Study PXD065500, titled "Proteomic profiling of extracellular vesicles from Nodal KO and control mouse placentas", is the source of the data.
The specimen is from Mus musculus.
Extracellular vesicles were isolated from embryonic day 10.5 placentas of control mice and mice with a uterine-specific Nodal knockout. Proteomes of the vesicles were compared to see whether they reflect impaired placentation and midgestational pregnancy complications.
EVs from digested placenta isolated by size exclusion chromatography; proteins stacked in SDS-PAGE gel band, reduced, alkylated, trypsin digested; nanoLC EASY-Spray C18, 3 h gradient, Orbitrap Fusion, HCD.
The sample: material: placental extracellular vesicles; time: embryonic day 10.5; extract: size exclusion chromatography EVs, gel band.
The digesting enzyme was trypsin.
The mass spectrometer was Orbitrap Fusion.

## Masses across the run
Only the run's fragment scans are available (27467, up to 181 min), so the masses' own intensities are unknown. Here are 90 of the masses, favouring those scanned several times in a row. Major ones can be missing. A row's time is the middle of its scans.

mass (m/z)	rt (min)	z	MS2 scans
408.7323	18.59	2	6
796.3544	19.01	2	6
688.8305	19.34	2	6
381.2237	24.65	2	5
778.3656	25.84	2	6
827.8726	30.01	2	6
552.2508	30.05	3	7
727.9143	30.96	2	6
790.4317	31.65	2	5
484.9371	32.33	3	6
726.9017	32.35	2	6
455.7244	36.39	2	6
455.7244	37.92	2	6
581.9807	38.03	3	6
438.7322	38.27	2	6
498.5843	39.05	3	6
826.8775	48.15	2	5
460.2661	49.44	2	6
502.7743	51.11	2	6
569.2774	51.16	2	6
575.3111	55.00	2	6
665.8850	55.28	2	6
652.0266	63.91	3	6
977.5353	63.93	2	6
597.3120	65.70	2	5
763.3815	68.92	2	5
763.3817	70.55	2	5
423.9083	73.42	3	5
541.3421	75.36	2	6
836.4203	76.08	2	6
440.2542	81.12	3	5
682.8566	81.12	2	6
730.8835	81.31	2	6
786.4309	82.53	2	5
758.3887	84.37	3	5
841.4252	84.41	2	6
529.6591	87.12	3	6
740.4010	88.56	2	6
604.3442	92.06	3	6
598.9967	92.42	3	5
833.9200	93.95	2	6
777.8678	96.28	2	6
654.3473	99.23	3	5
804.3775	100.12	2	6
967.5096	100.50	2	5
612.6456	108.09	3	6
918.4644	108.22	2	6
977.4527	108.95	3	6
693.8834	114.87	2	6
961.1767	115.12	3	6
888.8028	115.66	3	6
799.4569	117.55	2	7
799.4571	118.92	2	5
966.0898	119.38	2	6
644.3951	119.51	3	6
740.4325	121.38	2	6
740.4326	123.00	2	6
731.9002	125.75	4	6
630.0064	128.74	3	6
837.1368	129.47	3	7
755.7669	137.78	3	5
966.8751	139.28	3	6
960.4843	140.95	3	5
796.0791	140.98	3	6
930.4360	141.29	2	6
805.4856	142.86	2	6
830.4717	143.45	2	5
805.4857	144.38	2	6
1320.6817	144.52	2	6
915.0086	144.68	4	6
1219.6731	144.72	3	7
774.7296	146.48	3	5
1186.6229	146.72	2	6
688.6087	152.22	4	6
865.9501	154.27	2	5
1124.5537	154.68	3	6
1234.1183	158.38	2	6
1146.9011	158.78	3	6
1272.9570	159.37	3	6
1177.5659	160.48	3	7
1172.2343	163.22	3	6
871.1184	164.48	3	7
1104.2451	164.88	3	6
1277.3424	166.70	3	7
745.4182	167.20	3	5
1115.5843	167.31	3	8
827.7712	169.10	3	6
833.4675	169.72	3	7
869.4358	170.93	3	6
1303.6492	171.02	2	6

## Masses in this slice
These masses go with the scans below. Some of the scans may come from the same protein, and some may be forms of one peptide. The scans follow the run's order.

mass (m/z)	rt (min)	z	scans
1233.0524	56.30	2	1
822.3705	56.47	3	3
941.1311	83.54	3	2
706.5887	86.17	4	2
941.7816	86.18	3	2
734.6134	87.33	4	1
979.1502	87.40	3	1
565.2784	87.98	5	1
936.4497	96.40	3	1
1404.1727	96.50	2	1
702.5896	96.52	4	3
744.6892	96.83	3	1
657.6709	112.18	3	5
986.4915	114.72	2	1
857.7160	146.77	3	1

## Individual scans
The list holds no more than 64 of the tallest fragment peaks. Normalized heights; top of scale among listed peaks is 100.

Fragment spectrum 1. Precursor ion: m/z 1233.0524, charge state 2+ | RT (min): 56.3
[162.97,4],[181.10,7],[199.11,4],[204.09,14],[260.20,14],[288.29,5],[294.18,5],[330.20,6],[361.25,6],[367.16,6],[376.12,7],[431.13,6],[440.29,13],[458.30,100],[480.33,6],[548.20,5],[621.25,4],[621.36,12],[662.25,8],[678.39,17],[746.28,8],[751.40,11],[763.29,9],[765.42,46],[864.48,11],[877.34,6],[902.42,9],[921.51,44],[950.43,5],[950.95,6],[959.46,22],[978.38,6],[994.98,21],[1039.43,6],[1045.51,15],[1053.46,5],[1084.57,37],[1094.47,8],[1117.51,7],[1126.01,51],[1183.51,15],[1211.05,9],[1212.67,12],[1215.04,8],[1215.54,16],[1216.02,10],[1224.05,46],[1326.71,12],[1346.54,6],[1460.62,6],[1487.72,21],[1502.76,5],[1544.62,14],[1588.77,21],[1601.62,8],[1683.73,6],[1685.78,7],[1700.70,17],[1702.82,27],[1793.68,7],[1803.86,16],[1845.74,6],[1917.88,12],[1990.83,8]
Plausible peptides:
- VDC[+58.0055]TANTNTC[+58.0055]NKYGVSGYPTLK (high, 90%)
Protein: Protein disulfide-isomerase A3 (Pdia3, P27773)
Ions assigned: 181.10 [int. PT-H2O] | 199.11 [int. PT] | 260.20 [y(2)] | 361.25 [y(3)] | 376.12 [b(3)] | 440.29 [y(4)-H2O] | 458.30 [y(4)] | 548.20 [b(5)] | 621.36 [y(5)] | 662.25 [b(6)] | 678.39 [y(6)] | 746.28 [b(7)-NH3] | 763.29 [b(7)] | 765.42 [y(7)] | 864.48 [y(8)] | 877.34 [b(8)] | 902.42 [y(16)^2] | 921.51 [y(9)] | 950.95 [y(17)-NH3^2] | 959.46 [y(17)^2] | 978.38 [b(9)] | 994.98 [y(18)^2] | 1045.51 [y(19)^2] | 1084.57 [y(10)] | 1094.47 [b(20)-H2O^2] | 1117.51 [y(20)-NH3^2] | 1126.01 [y(20)^2] | 1183.51 [y(21)^2] | 1212.67 [y(11)] | 1224.05 [precursor-H2O^2] | 1326.71 [y(12)] | 1487.72 [y(13)] | 1544.62 [b(13)] | 1588.77 [y(14)] | 1601.62 [b(14)] | 1685.78 [y(15)-NH3] | 1700.70 [b(15)] | 1702.82 [y(15)] | 1803.86 [y(16)] | 1917.88 [y(17)]

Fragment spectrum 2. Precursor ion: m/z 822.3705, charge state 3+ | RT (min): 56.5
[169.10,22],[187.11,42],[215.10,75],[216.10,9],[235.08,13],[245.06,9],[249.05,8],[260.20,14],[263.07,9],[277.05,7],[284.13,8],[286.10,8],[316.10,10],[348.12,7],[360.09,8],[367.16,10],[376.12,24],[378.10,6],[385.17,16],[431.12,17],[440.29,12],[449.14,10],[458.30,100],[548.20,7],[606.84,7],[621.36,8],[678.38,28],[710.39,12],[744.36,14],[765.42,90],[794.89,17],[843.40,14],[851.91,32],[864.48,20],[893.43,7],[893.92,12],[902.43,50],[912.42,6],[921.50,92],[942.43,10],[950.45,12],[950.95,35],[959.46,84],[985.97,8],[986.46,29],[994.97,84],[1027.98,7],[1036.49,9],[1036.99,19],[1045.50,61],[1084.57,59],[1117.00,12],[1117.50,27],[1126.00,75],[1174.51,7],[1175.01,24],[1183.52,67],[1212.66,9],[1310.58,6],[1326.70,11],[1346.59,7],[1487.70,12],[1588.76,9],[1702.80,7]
Same neutral mass as scan 1, at another charge and at about the same time. The peaks in common include that scan's y(14), y(15), y(16)^2, y(17)^2, y(18)^2, y(19)^2, y(20)^2 and y(21)^2.
Plausible peptides:
- VDC[+58.0055]TANTNTC[+58.0055]NKYGVSGYPTLK (high, 90%)
Protein: Protein disulfide-isomerase A3 (Pdia3, P27773)
Ions assigned: 187.11 [a(2)] | 215.10 [b(2)] | 216.10 [int. NT] | 235.08 [int. C[+58.0055]T-CO] | 245.06 [int. C[+58.0055]T-H2O] | 249.05 [int. DC[+58.0055]-CO] | 260.20 [y(2)] | 263.07 [int. C[+58.0055]T] | 277.05 [int. DC[+58.0055]] | 348.12 [a(3)] | 360.09 [int. DC[+58.0055]T-H2O] | 376.12 [b(3)] | 378.10 [int. DC[+58.0055]T] | 440.29 [y(4)-H2O] | 449.14 [int. DC[+58.0055]TA] | 458.30 [y(4)] | 548.20 [b(5)] | 606.84 [y(11)^2] | 621.36 [y(5)] | 678.38 [y(6)] | 744.36 [y(13)^2] | 765.42 [y(7)] | 794.89 [y(14)^2] | 843.40 [y(15)-NH3^2] | 851.91 [y(15)^2] | 864.48 [y(8)] | 893.43 [y(16)-H2O^2] | 893.92 [y(16)-NH3^2] | 902.43 [y(16)^2] | 921.50 [y(9)] | 950.45 [y(17)-H2O^2] | 950.95 [y(17)-NH3^2] | 959.46 [y(17)^2] | 985.97 [y(18)-H2O^2] | 986.46 [y(18)-NH3^2] | 994.97 [y(18)^2] | 1036.49 [y(19)-H2O^2] | 1036.99 [y(19)-NH3^2] | 1045.50 [y(19)^2] | 1084.57 [y(10)] | 1117.00 [y(20)-H2O^2] | 1117.50 [y(20)-NH3^2] | 1126.00 [y(20)^2] | 1174.51 [y(21)-H2O^2] | 1175.01 [y(21)-NH3^2] | 1183.52 [y(21)^2] | 1212.66 [y(11)] | 1326.70 [y(12)] | 1588.76 [y(14)] | 1702.80 [y(15)]

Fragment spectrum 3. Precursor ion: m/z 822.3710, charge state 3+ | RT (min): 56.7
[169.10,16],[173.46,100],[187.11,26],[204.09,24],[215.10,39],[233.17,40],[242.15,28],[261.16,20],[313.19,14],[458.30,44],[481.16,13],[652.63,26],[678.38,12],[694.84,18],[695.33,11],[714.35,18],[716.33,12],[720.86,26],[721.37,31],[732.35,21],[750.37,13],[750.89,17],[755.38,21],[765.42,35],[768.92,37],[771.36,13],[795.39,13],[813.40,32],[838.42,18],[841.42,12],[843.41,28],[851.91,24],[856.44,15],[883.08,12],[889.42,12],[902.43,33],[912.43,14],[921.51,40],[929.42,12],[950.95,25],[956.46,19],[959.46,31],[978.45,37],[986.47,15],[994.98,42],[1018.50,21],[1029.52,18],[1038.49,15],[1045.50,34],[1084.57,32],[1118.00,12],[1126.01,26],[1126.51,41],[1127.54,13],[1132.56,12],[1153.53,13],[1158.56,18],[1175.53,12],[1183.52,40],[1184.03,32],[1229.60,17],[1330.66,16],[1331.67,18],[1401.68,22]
The same neutral mass as scan 1, in a different charge state and at about the same time. The peaks in common include that scan's y(9), y(10), y(16)^2, y(17)^2, y(18)^2, y(19)^2, y(20)^2 and y(21)^2.
Plausible peptides:
- VDC[+58.0055]TANTNTC[+58.0055]NKYGVSGYPTLK (high, 90%)
Protein: Protein disulfide-isomerase A3 (Pdia3, P27773)
Ions assigned: 187.11 [a(2)] | 215.10 [b(2)] | 458.30 [y(4)] | 678.38 [y(6)] | 765.42 [y(7)] | 843.41 [y(15)-NH3^2] | 851.91 [y(15)^2] | 902.43 [y(16)^2] | 921.51 [y(9)] | 950.95 [y(17)-NH3^2] | 959.46 [y(17)^2] | 986.47 [y(18)-NH3^2] | 994.98 [y(18)^2] | 1045.50 [y(19)^2] | 1084.57 [y(10)] | 1126.01 [y(20)^2] | 1126.51 [y(20)^2 iso1] | 1183.52 [y(21)^2] | 1184.03 [y(21)^2 iso1]

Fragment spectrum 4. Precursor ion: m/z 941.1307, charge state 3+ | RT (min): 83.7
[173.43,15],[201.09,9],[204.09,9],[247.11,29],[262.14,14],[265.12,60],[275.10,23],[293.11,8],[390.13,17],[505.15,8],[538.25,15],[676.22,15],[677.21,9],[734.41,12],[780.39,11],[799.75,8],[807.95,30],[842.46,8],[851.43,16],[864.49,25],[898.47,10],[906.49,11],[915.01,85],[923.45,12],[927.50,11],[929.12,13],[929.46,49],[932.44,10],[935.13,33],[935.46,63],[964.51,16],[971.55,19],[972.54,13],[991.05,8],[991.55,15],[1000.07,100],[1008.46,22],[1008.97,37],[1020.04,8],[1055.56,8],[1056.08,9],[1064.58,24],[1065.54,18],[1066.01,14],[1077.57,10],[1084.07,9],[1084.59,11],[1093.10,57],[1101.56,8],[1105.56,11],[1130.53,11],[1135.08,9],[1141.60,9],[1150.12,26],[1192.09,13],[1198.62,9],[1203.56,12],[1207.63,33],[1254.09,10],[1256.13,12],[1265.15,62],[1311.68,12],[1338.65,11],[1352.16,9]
Plausible peptides:
- EYDDNGEGITIFRPLHLANKFEDK (very high, 99%)
Protein: Protein disulfide-isomerase A3 (Pdia3, P27773)
Ions assigned: 262.14 [y(2)] | 265.12 [a(2)] | 275.10 [b(2)-H2O] | 293.11 [b(2)] | 390.13 [b(3)-H2O] | 505.15 [b(4)-H2O] | 538.25 [y(4)] | 676.22 [b(6)-H2O] | 677.21 [b(6)-NH3] | 734.41 [y(12)^2] | 780.39 [y(6)] | 807.95 [y(13)^2] | 851.43 [y(7)] | 864.49 [y(14)^2] | 906.49 [y(15)-NH3^2] | 915.01 [y(15)^2] | 935.13 [precursor-H2O^3] | 935.46 [precursor-NH3^3] | 964.51 [y(8)] | 971.55 [y(16)^2] | 991.05 [y(17)-H2O^2] | 991.55 [y(17)-NH3^2] | 1000.07 [y(17)^2] | 1056.08 [y(18)-NH3^2] | 1064.58 [y(18)^2] | 1084.59 [y(19)-NH3^2] | 1093.10 [y(19)^2] | 1101.56 [y(9)] | 1141.60 [y(20)-NH3^2] | 1150.12 [y(20)^2] | 1198.62 [y(21)-H2O^2] | 1207.63 [y(21)^2] | 1256.13 [y(22)-H2O^2] | 1265.15 [y(22)^2]

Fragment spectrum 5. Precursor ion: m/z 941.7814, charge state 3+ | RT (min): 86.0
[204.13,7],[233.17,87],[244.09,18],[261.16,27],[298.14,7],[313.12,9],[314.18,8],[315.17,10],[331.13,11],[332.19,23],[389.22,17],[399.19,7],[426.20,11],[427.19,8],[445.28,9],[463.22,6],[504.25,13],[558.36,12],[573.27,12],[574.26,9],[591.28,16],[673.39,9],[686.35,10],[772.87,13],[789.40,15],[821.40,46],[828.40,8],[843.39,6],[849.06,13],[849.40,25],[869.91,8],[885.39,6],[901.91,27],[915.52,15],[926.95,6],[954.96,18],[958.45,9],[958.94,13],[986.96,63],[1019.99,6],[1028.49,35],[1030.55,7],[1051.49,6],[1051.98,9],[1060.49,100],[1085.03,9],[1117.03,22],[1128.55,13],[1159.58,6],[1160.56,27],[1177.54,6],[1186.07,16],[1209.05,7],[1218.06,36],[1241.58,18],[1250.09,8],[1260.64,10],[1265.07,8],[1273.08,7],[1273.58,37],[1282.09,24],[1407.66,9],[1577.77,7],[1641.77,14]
Plausible peptides:
- FIQDSIFGLC[+58.0055]PHM[+15.9949]TEDNKDLIQGK (high, 90%)
Protein: Protein disulfide-isomerase A3 (Pdia3, P27773)
Ions assigned: 204.13 [y(2)] | 233.17 [a(2)] | 244.09 [int. QD] | 261.16 [b(2)] | 313.12 [int. QDS-H2O] | 314.18 [y(3)-H2O] | 315.17 [y(3)-NH3] | 331.13 [int. QDS] | 332.19 [y(3)] | 389.22 [b(3)] | 445.28 [y(4)] | 463.22 [int. DSIF] | 504.25 [b(4)] | 558.36 [y(5)] | 573.27 [b(5)-H2O] | 574.26 [b(5)-NH3] | 591.28 [b(5)] | 673.39 [y(6)] | 686.35 [b(6)-H2O] | 772.87 [y(13)^2] | 789.40 [y(14)-CH4SO^2] | 821.40 [y(14)^2] | 869.91 [y(15)-CH4SO^2] | 901.91 [y(15)^2] | 915.52 [y(8)] | 954.96 [y(17)-CH4SO^2] | 958.45 [y(16)^2] | 958.94 [y(16)^2 iso1] | 986.96 [y(17)^2] | 1028.49 [y(18)-CH4SO^2] | 1030.55 [y(9)] | 1051.49 [y(18)-H2O^2] | 1051.98 [y(18)-NH3^2] | 1060.49 [y(18)^2] | 1085.03 [y(19)-CH4SO^2] | 1117.03 [y(19)^2] | 1128.55 [y(20)-CH4SO^2] | 1160.56 [y(20)^2] | 1186.07 [y(21)-CH4SO^2] | 1209.05 [y(21)-H2O^2] | 1218.06 [y(21)^2] | 1250.09 [y(22)-CH4SO^2] | 1260.64 [y(11)] | 1273.08 [y(22)-H2O^2] | 1273.58 [y(22)-NH3^2] | 1282.09 [y(22)^2] | 1407.66 [y(12)] | 1641.77 [y(14)]

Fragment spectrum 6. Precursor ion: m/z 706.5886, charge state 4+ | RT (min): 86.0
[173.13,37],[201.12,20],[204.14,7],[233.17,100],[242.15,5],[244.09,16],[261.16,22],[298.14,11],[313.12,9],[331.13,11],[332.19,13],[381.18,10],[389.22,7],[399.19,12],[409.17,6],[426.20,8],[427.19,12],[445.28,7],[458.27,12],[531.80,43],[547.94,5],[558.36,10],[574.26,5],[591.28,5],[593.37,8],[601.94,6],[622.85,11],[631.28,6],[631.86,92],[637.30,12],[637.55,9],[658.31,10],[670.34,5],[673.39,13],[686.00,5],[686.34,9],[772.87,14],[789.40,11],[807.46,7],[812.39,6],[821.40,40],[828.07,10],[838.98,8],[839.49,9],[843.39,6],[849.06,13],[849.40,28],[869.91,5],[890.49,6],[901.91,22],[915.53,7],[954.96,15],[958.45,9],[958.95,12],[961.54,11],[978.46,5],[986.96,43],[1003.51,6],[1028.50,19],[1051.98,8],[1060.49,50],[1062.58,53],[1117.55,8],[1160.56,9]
The same neutral mass as scan 5, at another charge and at about the same time. Shared peaks include scan 5's y(8), y(13)^2, y(14)^2, y(15)^2, y(16)^2, y(17)^2, y(18)^2 and y(20)^2.
Plausible peptides:
- FIQDSIFGLC[+58.0055]PHM[+15.9949]TEDNKDLIQGK (high, 90%)
Protein: Protein disulfide-isomerase A3 (Pdia3, P27773)
Ions assigned: 173.13 [int. SI-CO] | 201.12 [int. SI] | 204.14 [y(2)] | 233.17 [a(2)] | 242.15 [int. IQ] | 244.09 [int. QD] | 261.16 [b(2)] | 313.12 [int. QDS-H2O] | 331.13 [int. QDS] | 332.19 [y(3)] | 389.22 [b(3)] | 445.28 [y(4)] | 458.27 [y(8)^2] | 547.94 [y(14)^3] | 558.36 [y(5)] | 574.26 [b(5)-NH3] | 591.28 [b(5)] | 658.31 [y(17)^3] | 673.39 [y(6)] | 772.87 [y(13)^2] | 789.40 [y(14)-CH4SO^2] | 821.40 [y(14)^2] | 869.91 [y(15)-CH4SO^2] | 901.91 [y(15)^2] | 915.53 [y(8)] | 954.96 [y(17)-CH4SO^2] | 958.45 [y(16)^2] | 958.95 [y(16)^2 iso1] | 978.46 [y(17)-NH3^2] | 986.96 [y(17)^2] | 1028.50 [y(18)-CH4SO^2] | 1051.98 [y(18)-NH3^2] | 1060.49 [y(18)^2] | 1160.56 [y(20)^2]

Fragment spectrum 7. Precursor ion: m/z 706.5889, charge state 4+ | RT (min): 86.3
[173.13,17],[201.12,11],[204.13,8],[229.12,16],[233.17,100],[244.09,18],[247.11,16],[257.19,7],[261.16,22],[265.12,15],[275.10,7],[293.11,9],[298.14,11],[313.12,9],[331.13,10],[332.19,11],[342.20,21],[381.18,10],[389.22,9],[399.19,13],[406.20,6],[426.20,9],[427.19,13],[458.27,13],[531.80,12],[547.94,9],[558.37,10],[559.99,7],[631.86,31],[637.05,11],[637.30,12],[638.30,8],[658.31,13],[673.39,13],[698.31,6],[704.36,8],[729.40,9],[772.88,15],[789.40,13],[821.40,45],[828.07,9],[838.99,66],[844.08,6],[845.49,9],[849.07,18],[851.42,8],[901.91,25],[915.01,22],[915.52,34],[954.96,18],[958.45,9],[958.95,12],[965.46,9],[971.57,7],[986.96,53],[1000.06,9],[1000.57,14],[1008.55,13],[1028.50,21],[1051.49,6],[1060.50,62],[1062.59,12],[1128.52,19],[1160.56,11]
Same precursor as scan 6 and at about the same time. Shared peaks include scan 6's y(14)^2, y(14)^3, y(15)^2, y(16)^2, y(17)^2, y(17)^3, y(18)^2 and y(20)^2.
Plausible peptides:
- FIQDSIFGLC[+58.0055]PHM[+15.9949]TEDNKDLIQGK (high, 90%)
Protein: Protein disulfide-isomerase A3 (Pdia3, P27773)
Ions assigned: 173.13 [int. SI-CO] | 201.12 [int. SI] | 204.13 [y(2)] | 229.12 [int. DL] | 233.17 [a(2)] | 244.09 [int. QD] | 247.11 [int. LC[+58.0055]-CO] | 261.16 [b(2)] | 275.10 [int. LC[+58.0055]] | 313.12 [int. QDS-H2O] | 331.13 [int. QDS] | 332.19 [y(3)] | 342.20 [int. DLI] | 389.22 [b(3)] | 458.27 [y(8)^2] | 547.94 [y(14)^3] | 558.37 [y(5)] | 658.31 [y(17)^3] | 673.39 [y(6)] | 704.36 [b(6)] | 772.88 [y(13)^2] | 789.40 [y(14)-CH4SO^2] | 821.40 [y(14)^2] | 901.91 [y(15)^2] | 954.96 [y(17)-CH4SO^2] | 958.45 [y(16)^2] | 958.95 [y(16)^2 iso1] | 986.96 [y(17)^2] | 1028.50 [y(18)-CH4SO^2] | 1051.49 [y(18)-H2O^2] | 1060.50 [y(18)^2] | 1160.56 [y(20)^2]

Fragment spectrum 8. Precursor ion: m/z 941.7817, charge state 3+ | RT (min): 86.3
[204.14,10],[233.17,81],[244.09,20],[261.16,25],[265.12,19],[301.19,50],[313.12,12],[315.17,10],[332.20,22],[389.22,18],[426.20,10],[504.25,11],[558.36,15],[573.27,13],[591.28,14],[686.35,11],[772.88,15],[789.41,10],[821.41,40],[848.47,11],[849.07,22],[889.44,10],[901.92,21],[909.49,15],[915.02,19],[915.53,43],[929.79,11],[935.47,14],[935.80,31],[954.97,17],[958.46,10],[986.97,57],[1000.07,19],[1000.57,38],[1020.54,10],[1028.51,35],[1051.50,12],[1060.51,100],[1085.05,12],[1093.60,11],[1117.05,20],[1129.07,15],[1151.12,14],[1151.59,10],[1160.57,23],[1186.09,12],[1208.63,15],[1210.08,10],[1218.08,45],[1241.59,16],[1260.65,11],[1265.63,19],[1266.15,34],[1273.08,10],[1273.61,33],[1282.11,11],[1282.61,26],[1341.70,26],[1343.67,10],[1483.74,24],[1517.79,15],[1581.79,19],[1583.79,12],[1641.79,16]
The same precursor as scan 5 and at about the same time. Recurring here: scan 5's y(15)^2, y(16)^2, y(17)^2, y(18)^2, y(19)^2, y(20)^2, y(21)^2 and y(22)^2.
Plausible peptides:
- FIQDSIFGLC[+58.0055]PHM[+15.9949]TEDNKDLIQGK (high, 90%)
Protein: Protein disulfide-isomerase A3 (Pdia3, P27773)
Ions assigned: 204.14 [y(2)] | 233.17 [a(2)] | 244.09 [int. QD] | 261.16 [b(2)] | 315.17 [y(3)-NH3] | 332.20 [y(3)] | 389.22 [b(3)] | 504.25 [b(4)] | 558.36 [y(5)] | 573.27 [b(5)-H2O] | 591.28 [b(5)] | 686.35 [b(6)-H2O] | 772.88 [y(13)^2] | 789.41 [y(14)-CH4SO^2] | 821.41 [y(14)^2] | 901.92 [y(15)^2] | 915.53 [y(8)] | 935.80 [precursor-H2O^3] | 954.97 [y(17)-CH4SO^2] | 958.46 [y(16)^2] | 986.97 [y(17)^2] | 1028.51 [y(18)-CH4SO^2] | 1051.50 [y(18)-H2O^2] | 1060.51 [y(18)^2] | 1085.05 [y(19)-CH4SO^2] | 1117.05 [y(19)^2] | 1160.57 [y(20)^2] | 1186.09 [y(21)-CH4SO^2] | 1218.08 [y(21)^2] | 1260.65 [y(11)] | 1273.08 [y(22)-H2O^2] | 1273.61 [y(22)-NH3^2] | 1282.11 [y(22)^2] | 1282.61 [y(22)^2 iso1] | 1641.79 [y(14)]

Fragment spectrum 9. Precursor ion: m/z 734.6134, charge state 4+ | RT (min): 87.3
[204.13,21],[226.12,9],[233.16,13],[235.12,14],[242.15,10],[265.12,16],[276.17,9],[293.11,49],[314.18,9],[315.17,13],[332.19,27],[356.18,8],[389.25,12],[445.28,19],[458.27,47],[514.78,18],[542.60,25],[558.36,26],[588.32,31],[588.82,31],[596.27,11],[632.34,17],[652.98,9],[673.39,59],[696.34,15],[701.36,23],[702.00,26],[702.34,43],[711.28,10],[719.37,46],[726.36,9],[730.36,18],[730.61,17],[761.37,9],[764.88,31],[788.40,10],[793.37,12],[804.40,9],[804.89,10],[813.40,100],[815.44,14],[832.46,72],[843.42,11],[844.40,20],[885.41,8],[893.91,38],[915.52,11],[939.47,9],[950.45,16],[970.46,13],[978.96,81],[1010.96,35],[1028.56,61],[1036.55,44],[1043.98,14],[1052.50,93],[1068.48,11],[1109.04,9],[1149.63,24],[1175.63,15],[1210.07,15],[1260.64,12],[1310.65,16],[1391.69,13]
Compared with scan 7, the neutral mass is about 112.10 Da heavier. Shared peaks include scan 7's y(2), y(3), y(5), y(6) and y(8)^2.
Plausible peptides:
- KFIQDSIFGLC[+58.0055]PHMTEDNKDLIQGK (high, 90%)
Protein: Protein disulfide-isomerase A3 (Pdia3, P27773)
Ions assigned: 204.13 [y(2)] | 235.12 [int. PH] | 242.15 [int. IQ] | 276.17 [b(2)] | 314.18 [y(3)-H2O] | 315.17 [y(3)-NH3] | 332.19 [y(3)] | 389.25 [b(3)] | 445.28 [y(4)] | 458.27 [y(8)^2] | 542.60 [y(14)^3] | 558.36 [y(5)] | 596.27 [y(15)^3] | 632.34 [b(5)] | 652.98 [y(17)^3] | 673.39 [y(6)] | 696.34 [y(12)^2] | 701.36 [b(6)-H2O] | 702.00 [y(18)^3] | 702.34 [b(6)-NH3] | 711.28 [int. PHMTED] | 719.37 [b(6)] | 730.36 [precursor-NH3^4] | 730.61 [precursor-NH3^4 iso1] | 764.88 [y(13)^2] | 793.37 [b(20)^3] | 804.40 [y(14)-H2O^2] | 804.89 [y(14)-NH3^2] | 813.40 [y(14)^2] | 815.44 [b(7)-NH3] | 832.46 [b(7)] | 893.91 [y(15)^2] | 915.52 [y(8)] | 950.45 [y(16)^2] | 970.46 [y(17)-NH3^2] | 978.96 [y(17)^2] | 1010.96 [b(17)^2] | 1036.55 [b(9)] | 1043.98 [y(18)-NH3^2] | 1052.50 [y(18)^2] | 1109.04 [y(19)^2] | 1149.63 [b(10)] | 1210.07 [y(21)^2] | 1260.64 [y(11)] | 1310.65 [b(11)] | 1391.69 [y(12)]

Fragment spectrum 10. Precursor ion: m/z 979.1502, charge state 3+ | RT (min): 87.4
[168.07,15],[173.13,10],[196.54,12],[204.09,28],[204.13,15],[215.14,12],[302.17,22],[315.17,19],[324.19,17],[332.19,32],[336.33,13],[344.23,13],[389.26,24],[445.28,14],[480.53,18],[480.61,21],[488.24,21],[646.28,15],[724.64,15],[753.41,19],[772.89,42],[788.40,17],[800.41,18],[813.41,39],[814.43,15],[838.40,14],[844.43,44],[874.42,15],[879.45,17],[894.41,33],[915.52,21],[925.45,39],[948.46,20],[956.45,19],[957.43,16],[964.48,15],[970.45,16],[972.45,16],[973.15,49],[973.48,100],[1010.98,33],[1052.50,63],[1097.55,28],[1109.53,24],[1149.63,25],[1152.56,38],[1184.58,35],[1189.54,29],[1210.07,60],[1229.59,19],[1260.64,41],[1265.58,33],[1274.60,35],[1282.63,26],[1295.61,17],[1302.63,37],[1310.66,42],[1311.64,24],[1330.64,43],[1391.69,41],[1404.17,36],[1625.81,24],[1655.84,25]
Same neutral mass as scan 9, in a different charge state and at about the same time. The peaks in common include that scan's y(3), y(4), y(8), y(11), y(12), y(14)^2, y(18)^2 and y(21)^2.
Plausible peptides:
- KFIQDSIFGLC[+58.0055]PHMTEDNKDLIQGK (high, 90%)
Protein: Protein disulfide-isomerase A3 (Pdia3, P27773)
Ions assigned: 204.13 [y(2)] | 315.17 [y(3)-NH3] | 332.19 [y(3)] | 389.26 [b(3)] | 445.28 [y(4)] | 772.89 [b(13)^2] | 813.41 [y(14)^2] | 814.43 [b(7)-H2O] | 838.40 [b(14)^2] | 915.52 [y(8)] | 970.45 [y(17)-NH3^2] | 973.15 [precursor-H2O^3] | 973.48 [precursor-NH3^3] | 1010.98 [b(17)^2] | 1052.50 [y(18)^2] | 1149.63 [b(10)] | 1152.56 [y(20)^2] | 1189.54 [b(20)^2] | 1210.07 [y(21)^2] | 1260.64 [y(11)] | 1265.58 [y(22)-NH3^2] | 1302.63 [b(22)^2] | 1310.66 [b(11)] | 1330.64 [y(23)^2] | 1391.69 [y(12)] | 1404.17 [y(24)^2] | 1625.81 [y(14)]

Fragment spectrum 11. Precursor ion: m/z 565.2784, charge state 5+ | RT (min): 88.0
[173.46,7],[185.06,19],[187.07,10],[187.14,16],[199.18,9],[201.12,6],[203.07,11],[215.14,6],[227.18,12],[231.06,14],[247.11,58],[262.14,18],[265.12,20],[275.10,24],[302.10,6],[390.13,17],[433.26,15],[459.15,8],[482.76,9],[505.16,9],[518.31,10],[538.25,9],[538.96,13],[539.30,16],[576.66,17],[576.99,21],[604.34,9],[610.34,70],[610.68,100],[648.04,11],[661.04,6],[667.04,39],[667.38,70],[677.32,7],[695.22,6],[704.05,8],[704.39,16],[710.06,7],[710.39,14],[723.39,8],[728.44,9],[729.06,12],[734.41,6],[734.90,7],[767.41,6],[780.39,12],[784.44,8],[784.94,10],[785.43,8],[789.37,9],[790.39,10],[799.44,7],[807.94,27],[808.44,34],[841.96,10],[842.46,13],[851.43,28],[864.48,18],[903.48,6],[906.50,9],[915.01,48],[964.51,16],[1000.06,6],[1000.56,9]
Compared with scan 4, the neutral mass is about 0.99 Da heavier. Recurring here: that scan's y(6), y(7), y(8), y(12)^2, y(13)^2, y(14)^2, y(15)^2 and y(17)^2.
Plausible peptides:
- EYDDN[Deamidated]GEGITIFRPLHLANKFEDK (high, 90%)
Protein: Protein disulfide-isomerase A3 (Pdia3, P27773)
Ions assigned: 187.07 [int. GE] | 187.14 [int. IT-CO] | 203.07 [int. DD-CO] | 215.14 [int. IT] | 231.06 [int. DD] | 262.14 [y(2)] | 265.12 [a(2)] | 275.10 [b(2)-H2O] | 302.10 [int. N[Deamidated]GE] | 390.13 [b(3)-H2O] | 482.76 [y(8)^2] | 505.16 [b(4)-H2O] | 518.31 [int. TIFR] | 538.25 [y(4)] | 538.96 [y(13)^3] | 539.30 [y(13)^3 iso1] | 576.66 [y(14)^3] | 576.99 [y(14)^3 iso1] | 610.34 [y(15)^3] | 610.68 [y(15)^3 iso1] | 648.04 [y(16)^3] | 667.04 [y(17)^3] | 667.38 [y(17)^3 iso1] | 695.22 [b(6)] | 710.06 [y(18)^3] | 710.39 [y(18)^3 iso1] | 729.06 [y(19)^3] | 734.41 [y(12)^2] | 767.41 [y(20)^3] | 780.39 [y(6)] | 799.44 [y(13)-NH3^2] | 807.94 [y(13)^2] | 808.44 [y(13)^2 iso1] | 851.43 [y(7)] | 864.48 [y(14)^2] | 906.50 [y(15)-NH3^2] | 915.01 [y(15)^2] | 964.51 [y(8)] | 1000.06 [y(17)^2] | 1000.56 [y(17)^2 iso1]

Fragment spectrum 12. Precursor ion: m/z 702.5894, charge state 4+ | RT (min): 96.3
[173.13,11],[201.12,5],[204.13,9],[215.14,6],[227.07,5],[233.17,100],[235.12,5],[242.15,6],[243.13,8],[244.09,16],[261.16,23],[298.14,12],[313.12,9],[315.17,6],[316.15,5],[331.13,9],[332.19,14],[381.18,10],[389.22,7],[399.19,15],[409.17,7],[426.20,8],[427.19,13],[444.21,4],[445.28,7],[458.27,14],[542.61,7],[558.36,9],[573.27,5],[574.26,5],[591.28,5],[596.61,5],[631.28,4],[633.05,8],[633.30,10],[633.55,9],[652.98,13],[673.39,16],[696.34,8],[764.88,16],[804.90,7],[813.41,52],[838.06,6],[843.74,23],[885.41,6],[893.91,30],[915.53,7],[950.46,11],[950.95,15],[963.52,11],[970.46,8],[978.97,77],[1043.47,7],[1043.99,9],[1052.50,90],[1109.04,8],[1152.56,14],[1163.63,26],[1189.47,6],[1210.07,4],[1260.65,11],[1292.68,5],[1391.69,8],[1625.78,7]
Relative to scan 5, this peptide measures about 15.99 Da lighter. Shared peaks include scan 5's b(5), y(2), y(3), y(4), y(5), y(6), y(8) and y(11). Shifted by that mass, divided by the ion's charge: that scan's y(12) to 1391.69, y(13)^2 to 764.88, y(14)^2 to 813.41, y(15)^2 to 893.91, y(16)^2 to 950.46.
Plausible peptides:
- FIQDSIFGLC[+58.0055]PHMTEDNKDLIQGK (high, 90%)
Protein: Protein disulfide-isomerase A3 (Pdia3, P27773)
Ions assigned: 173.13 [int. SI-CO] | 201.12 [int. SI] | 204.13 [y(2)] | 233.17 [a(2)] | 235.12 [int. PH] | 242.15 [int. IQ] | 244.09 [int. QD] | 261.16 [b(2)] | 298.14 [int. DSI-H2O] | 313.12 [int. QDS-H2O] | 315.17 [y(3)-NH3] | 316.15 [int. DSI] | 331.13 [int. QDS] | 332.19 [y(3)] | 389.22 [b(3)] | 444.21 [int. IQDS] | 445.28 [y(4)] | 458.27 [y(8)^2] | 542.61 [y(14)^3] | 558.36 [y(5)] | 573.27 [b(5)-H2O] | 574.26 [b(5)-NH3] | 591.28 [b(5)] | 652.98 [y(17)^3] | 673.39 [y(6)] | 696.34 [y(12)^2] | 764.88 [y(13)^2] | 804.90 [y(14)-NH3^2] | 813.41 [y(14)^2] | 885.41 [y(15)-NH3^2] | 893.91 [y(15)^2] | 915.53 [y(8)] | 950.46 [y(16)^2] | 950.95 [y(16)^2 iso1] | 970.46 [y(17)-NH3^2] | 978.97 [y(17)^2] | 1043.99 [y(18)-NH3^2] | 1052.50 [y(18)^2] | 1109.04 [y(19)^2] | 1152.56 [y(20)^2] | 1210.07 [y(21)^2] | 1260.65 [y(11)] | 1391.69 [y(12)]

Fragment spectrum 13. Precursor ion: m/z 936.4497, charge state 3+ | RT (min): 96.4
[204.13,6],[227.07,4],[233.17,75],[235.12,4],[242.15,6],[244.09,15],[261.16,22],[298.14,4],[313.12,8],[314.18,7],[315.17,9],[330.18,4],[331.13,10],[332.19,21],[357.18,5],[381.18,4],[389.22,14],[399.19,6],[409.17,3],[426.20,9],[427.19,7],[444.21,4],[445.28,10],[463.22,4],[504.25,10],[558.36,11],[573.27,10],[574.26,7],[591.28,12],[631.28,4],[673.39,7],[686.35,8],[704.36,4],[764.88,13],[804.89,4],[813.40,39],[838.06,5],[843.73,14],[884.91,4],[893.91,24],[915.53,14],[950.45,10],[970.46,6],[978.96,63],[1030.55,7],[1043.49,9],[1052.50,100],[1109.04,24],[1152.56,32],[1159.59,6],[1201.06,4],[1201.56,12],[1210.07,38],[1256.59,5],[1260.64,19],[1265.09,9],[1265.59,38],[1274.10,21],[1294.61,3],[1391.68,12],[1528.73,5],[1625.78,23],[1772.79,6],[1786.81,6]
Same neutral mass as scan 12, at another charge and at about the same time. Shared peaks include scan 12's y(14)^2, y(15)^2, y(16)^2, y(17)^2, y(18)^2, y(19)^2, y(20)^2 and y(21)^2.
Plausible peptides:
- FIQDSIFGLC[+58.0055]PHMTEDNKDLIQGK (high, 90%)
Protein: Protein disulfide-isomerase A3 (Pdia3, P27773)
Ions assigned: 204.13 [y(2)] | 233.17 [a(2)] | 235.12 [int. PH] | 242.15 [int. IQ] | 244.09 [int. QD] | 261.16 [b(2)] | 313.12 [int. QDS-H2O] | 314.18 [y(3)-H2O] | 315.17 [y(3)-NH3] | 331.13 [int. QDS] | 332.19 [y(3)] | 357.18 [int. IQD] | 389.22 [b(3)] | 444.21 [int. IQDS] | 445.28 [y(4)] | 463.22 [int. DSIF] | 504.25 [b(4)] | 558.36 [y(5)] | 573.27 [b(5)-H2O] | 591.28 [b(5)] | 673.39 [y(6)] | 686.35 [b(6)-H2O] | 704.36 [b(6)] | 764.88 [y(13)^2] | 804.89 [y(14)-NH3^2] | 813.40 [y(14)^2] | 884.91 [y(15)-H2O^2] | 893.91 [y(15)^2] | 915.53 [y(8)] | 950.45 [y(16)^2] | 970.46 [y(17)-NH3^2] | 978.96 [y(17)^2] | 1030.55 [y(9)] | 1043.49 [y(18)-H2O^2] | 1052.50 [y(18)^2] | 1109.04 [y(19)^2] | 1152.56 [y(20)^2] | 1201.06 [y(21)-H2O^2] | 1201.56 [y(21)-NH3^2] | 1210.07 [y(21)^2] | 1260.64 [y(11)] | 1265.09 [y(22)-H2O^2] | 1265.59 [y(22)-NH3^2] | 1274.10 [y(22)^2] | 1391.68 [y(12)] | 1786.81 [y(15)]

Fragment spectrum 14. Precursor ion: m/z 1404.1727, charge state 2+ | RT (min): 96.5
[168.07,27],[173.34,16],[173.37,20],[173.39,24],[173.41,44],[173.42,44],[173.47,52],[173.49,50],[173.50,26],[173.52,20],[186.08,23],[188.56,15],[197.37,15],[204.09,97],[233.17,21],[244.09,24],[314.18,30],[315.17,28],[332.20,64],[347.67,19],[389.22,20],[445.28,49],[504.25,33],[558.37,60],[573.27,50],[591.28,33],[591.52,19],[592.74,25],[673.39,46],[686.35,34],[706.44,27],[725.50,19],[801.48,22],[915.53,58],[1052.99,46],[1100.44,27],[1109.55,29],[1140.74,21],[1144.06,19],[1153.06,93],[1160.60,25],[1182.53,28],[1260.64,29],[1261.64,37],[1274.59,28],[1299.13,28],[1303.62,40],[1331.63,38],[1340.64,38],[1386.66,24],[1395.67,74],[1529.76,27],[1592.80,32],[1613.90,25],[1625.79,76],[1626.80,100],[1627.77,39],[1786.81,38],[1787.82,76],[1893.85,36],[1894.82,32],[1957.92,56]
The same neutral mass as scan 12, at another charge and at about the same time. The peaks in common include scan 12's b(3), b(5), y(3), y(4), y(5), y(6), y(8) and y(11).
Plausible peptides:
- FIQDSIFGLC[+58.0055]PHMTEDNKDLIQGK (high, 90%)
Protein: Protein disulfide-isomerase A3 (Pdia3, P27773)
Ions assigned: 233.17 [a(2)] | 314.18 [y(3)-H2O] | 315.17 [y(3)-NH3] | 332.20 [y(3)] | 389.22 [b(3)] | 445.28 [y(4)] | 504.25 [b(4)] | 558.37 [y(5)] | 573.27 [b(5)-H2O] | 591.28 [b(5)] | 673.39 [y(6)] | 686.35 [b(6)-H2O] | 801.48 [y(7)] | 915.53 [y(8)] | 1144.06 [y(20)-NH3^2] | 1182.53 [b(10)] | 1260.64 [y(11)] | 1261.64 [y(11) iso1] | 1395.67 [precursor-NH3^2] | 1625.79 [y(14)] | 1626.80 [y(14) iso1] | 1786.81 [y(15)] | 1787.82 [y(15) iso1]

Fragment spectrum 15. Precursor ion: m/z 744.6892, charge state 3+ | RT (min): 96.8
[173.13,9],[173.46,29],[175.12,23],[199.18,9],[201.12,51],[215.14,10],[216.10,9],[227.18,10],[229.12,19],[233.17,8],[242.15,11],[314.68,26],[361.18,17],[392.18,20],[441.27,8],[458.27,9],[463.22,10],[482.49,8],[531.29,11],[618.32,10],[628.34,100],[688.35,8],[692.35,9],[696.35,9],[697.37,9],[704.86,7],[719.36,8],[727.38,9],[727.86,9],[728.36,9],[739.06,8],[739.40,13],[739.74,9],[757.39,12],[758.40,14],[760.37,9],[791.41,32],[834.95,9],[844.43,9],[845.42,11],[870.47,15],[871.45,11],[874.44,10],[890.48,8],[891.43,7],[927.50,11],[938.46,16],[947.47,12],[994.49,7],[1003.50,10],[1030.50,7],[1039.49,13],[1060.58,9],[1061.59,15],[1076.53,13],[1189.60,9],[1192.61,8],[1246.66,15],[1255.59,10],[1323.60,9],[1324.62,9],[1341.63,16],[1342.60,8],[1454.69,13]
Plausible peptides: no confident match

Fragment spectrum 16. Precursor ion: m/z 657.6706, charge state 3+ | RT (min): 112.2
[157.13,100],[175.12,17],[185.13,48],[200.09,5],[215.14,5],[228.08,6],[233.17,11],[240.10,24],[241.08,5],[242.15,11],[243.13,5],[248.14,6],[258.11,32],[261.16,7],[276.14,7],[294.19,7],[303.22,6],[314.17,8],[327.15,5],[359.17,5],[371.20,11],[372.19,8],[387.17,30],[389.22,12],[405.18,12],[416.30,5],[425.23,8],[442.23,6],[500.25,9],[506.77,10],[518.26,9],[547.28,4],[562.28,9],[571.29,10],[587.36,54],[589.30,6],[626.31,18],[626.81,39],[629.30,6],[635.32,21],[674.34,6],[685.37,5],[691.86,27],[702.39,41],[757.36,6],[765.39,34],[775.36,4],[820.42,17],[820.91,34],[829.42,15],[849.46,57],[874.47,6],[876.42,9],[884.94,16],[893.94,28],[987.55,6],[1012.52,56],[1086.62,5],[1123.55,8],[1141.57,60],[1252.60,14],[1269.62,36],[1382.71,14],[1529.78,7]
Plausible peptides:
- ALEQFLQEYFDGNLKR (very high, 99%)
Protein: Protein disulfide-isomerase A3 (Pdia3, P27773)
Ions assigned: 157.13 [a(2)] | 175.12 [y(1)] | 185.13 [b(2)] | 215.14 [int. LE-CO] | 233.17 [int. FL-CO] | 240.10 [int. EQ-H2O] | 242.15 [int. LQ] | 243.13 [int. LE] | 248.14 [int. QF-CO] | 258.11 [int. EQ] | 261.16 [int. FL] | 276.14 [int. QF] | 294.19 [y(5)^2] | 303.22 [y(2)] | 314.17 [b(3)] | 371.20 [int. LEQ] | 387.17 [int. EQF-H2O] | 389.22 [int. QFL] | 405.18 [int. EQF] | 416.30 [y(3)] | 425.23 [y(7)^2] | 442.23 [b(4)] | 506.77 [y(8)^2] | 518.26 [int. LEQF] | 562.28 [y(9)-H2O^2] | 571.29 [y(9)^2] | 587.36 [y(5)] | 589.30 [b(5)] | 626.31 [y(10)-H2O^2] | 626.81 [y(10)-NH3^2] | 635.32 [y(10)^2] | 691.86 [y(11)^2] | 702.39 [b(6)] | 765.39 [y(12)^2] | 820.42 [y(13)-H2O^2] | 820.91 [y(13)-NH3^2] | 829.42 [y(13)^2] | 849.46 [y(7)] | 884.94 [y(14)-H2O^2] | 893.94 [y(14)^2] | 1012.52 [y(8)] | 1123.55 [y(9)-H2O] | 1141.57 [y(9)] | 1252.60 [b(10)-NH3] | 1269.62 [b(10)] | 1382.71 [y(11)] | 1529.78 [y(12)]

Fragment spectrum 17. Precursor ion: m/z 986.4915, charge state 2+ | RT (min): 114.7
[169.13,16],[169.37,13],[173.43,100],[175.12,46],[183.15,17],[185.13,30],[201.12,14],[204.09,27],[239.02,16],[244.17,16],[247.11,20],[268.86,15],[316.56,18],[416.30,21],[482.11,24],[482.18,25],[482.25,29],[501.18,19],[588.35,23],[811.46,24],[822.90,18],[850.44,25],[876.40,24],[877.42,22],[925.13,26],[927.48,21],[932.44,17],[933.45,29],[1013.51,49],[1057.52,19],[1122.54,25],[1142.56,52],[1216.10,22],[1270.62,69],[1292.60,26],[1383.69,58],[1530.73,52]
Against scan 16, the neutral mass is about 0.98 Da heavier. Shared peaks include that scan's b(2), y(1) and y(3). Shifted by that mass: scan 16's y(5) to 588.35, y(7) to 850.44, y(8) to 1013.51, y(9) to 1142.56, y(11) to 1383.69.
Plausible peptides:
- ALEQFLQEYFDGN[Deamidated]LKR (very high, 98%)
Protein: Protein disulfide-isomerase A3 (Pdia3, P27773)
Ions assigned: 175.12 [y(1)] | 185.13 [b(2)] | 416.30 [y(3)] | 588.35 [y(5)] | 850.44 [y(7)] | 1013.51 [y(8)] | 1122.54 [b(9)] | 1142.56 [y(9)] | 1270.62 [y(10)] | 1383.69 [y(11)] | 1530.73 [y(12)]

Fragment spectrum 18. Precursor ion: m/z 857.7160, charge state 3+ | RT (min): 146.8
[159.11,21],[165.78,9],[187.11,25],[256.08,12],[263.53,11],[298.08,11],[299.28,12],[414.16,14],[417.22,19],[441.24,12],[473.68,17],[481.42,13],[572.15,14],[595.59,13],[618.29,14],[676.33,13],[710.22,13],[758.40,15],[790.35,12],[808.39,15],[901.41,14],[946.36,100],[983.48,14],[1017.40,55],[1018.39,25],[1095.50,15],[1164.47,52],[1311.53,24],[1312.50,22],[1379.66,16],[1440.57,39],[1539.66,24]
Plausible peptides:
- VSDTGSAGLMLVEFFAPWC[+58.0055]GHC[+58.0055]K (high, 90%)
Protein: Protein disulfide-isomerase A3 (Pdia3, P27773)
Ions assigned: 159.11 [a(2)] | 187.11 [b(2)] | 473.68 [y(7)^2] | 901.41 [b(10)-H2O] | 946.36 [y(7)] | 1017.40 [y(8)] | 1018.39 [y(8) iso1] | 1164.47 [y(9)] | 1311.53 [y(10)] | 1440.57 [y(11)] | 1539.66 [y(12)]

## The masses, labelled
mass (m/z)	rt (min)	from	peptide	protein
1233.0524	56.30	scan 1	VDC[+58.0055]TANTNTC[+58.0055]NKYGVSGYPTLK	Pdia3
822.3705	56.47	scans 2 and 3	VDC[+58.0055]TANTNTC[+58.0055]NKYGVSGYPTLK	Pdia3
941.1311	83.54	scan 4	EYDDNGEGITIFRPLHLANKFEDK	Pdia3
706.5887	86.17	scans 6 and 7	FIQDSIFGLC[+58.0055]PHM[+15.9949]TEDNKDLIQGK	Pdia3
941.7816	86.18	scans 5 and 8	FIQDSIFGLC[+58.0055]PHM[+15.9949]TEDNKDLIQGK	Pdia3
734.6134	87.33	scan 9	KFIQDSIFGLC[+58.0055]PHMTEDNKDLIQGK	Pdia3
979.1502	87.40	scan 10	KFIQDSIFGLC[+58.0055]PHMTEDNKDLIQGK	Pdia3
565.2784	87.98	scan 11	EYDDN[Deamidated]GEGITIFRPLHLANKFEDK	Pdia3
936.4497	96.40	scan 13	FIQDSIFGLC[+58.0055]PHMTEDNKDLIQGK	Pdia3
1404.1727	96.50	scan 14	FIQDSIFGLC[+58.0055]PHMTEDNKDLIQGK	Pdia3
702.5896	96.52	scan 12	FIQDSIFGLC[+58.0055]PHMTEDNKDLIQGK	Pdia3
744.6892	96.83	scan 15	no label	-
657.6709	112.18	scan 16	ALEQFLQEYFDGNLKR	Pdia3
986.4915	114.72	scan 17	ALEQFLQEYFDGN[Deamidated]LKR	Pdia3
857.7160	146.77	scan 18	VSDTGSAGLMLVEFFAPWC[+58.0055]GHC[+58.0055]K	Pdia3

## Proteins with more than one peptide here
- Scans 1, 2, 3, 4, 5, 6, 7, 8, 9, 10, 11, 12, 13, 14, 16, 17 and 18: 6 peptides of Protein disulfide-isomerase A3 (Pdia3, P27773). These scans cover residues 39-61, 83-104, 195-218, 234-258 and 348-363 of its 505 residues.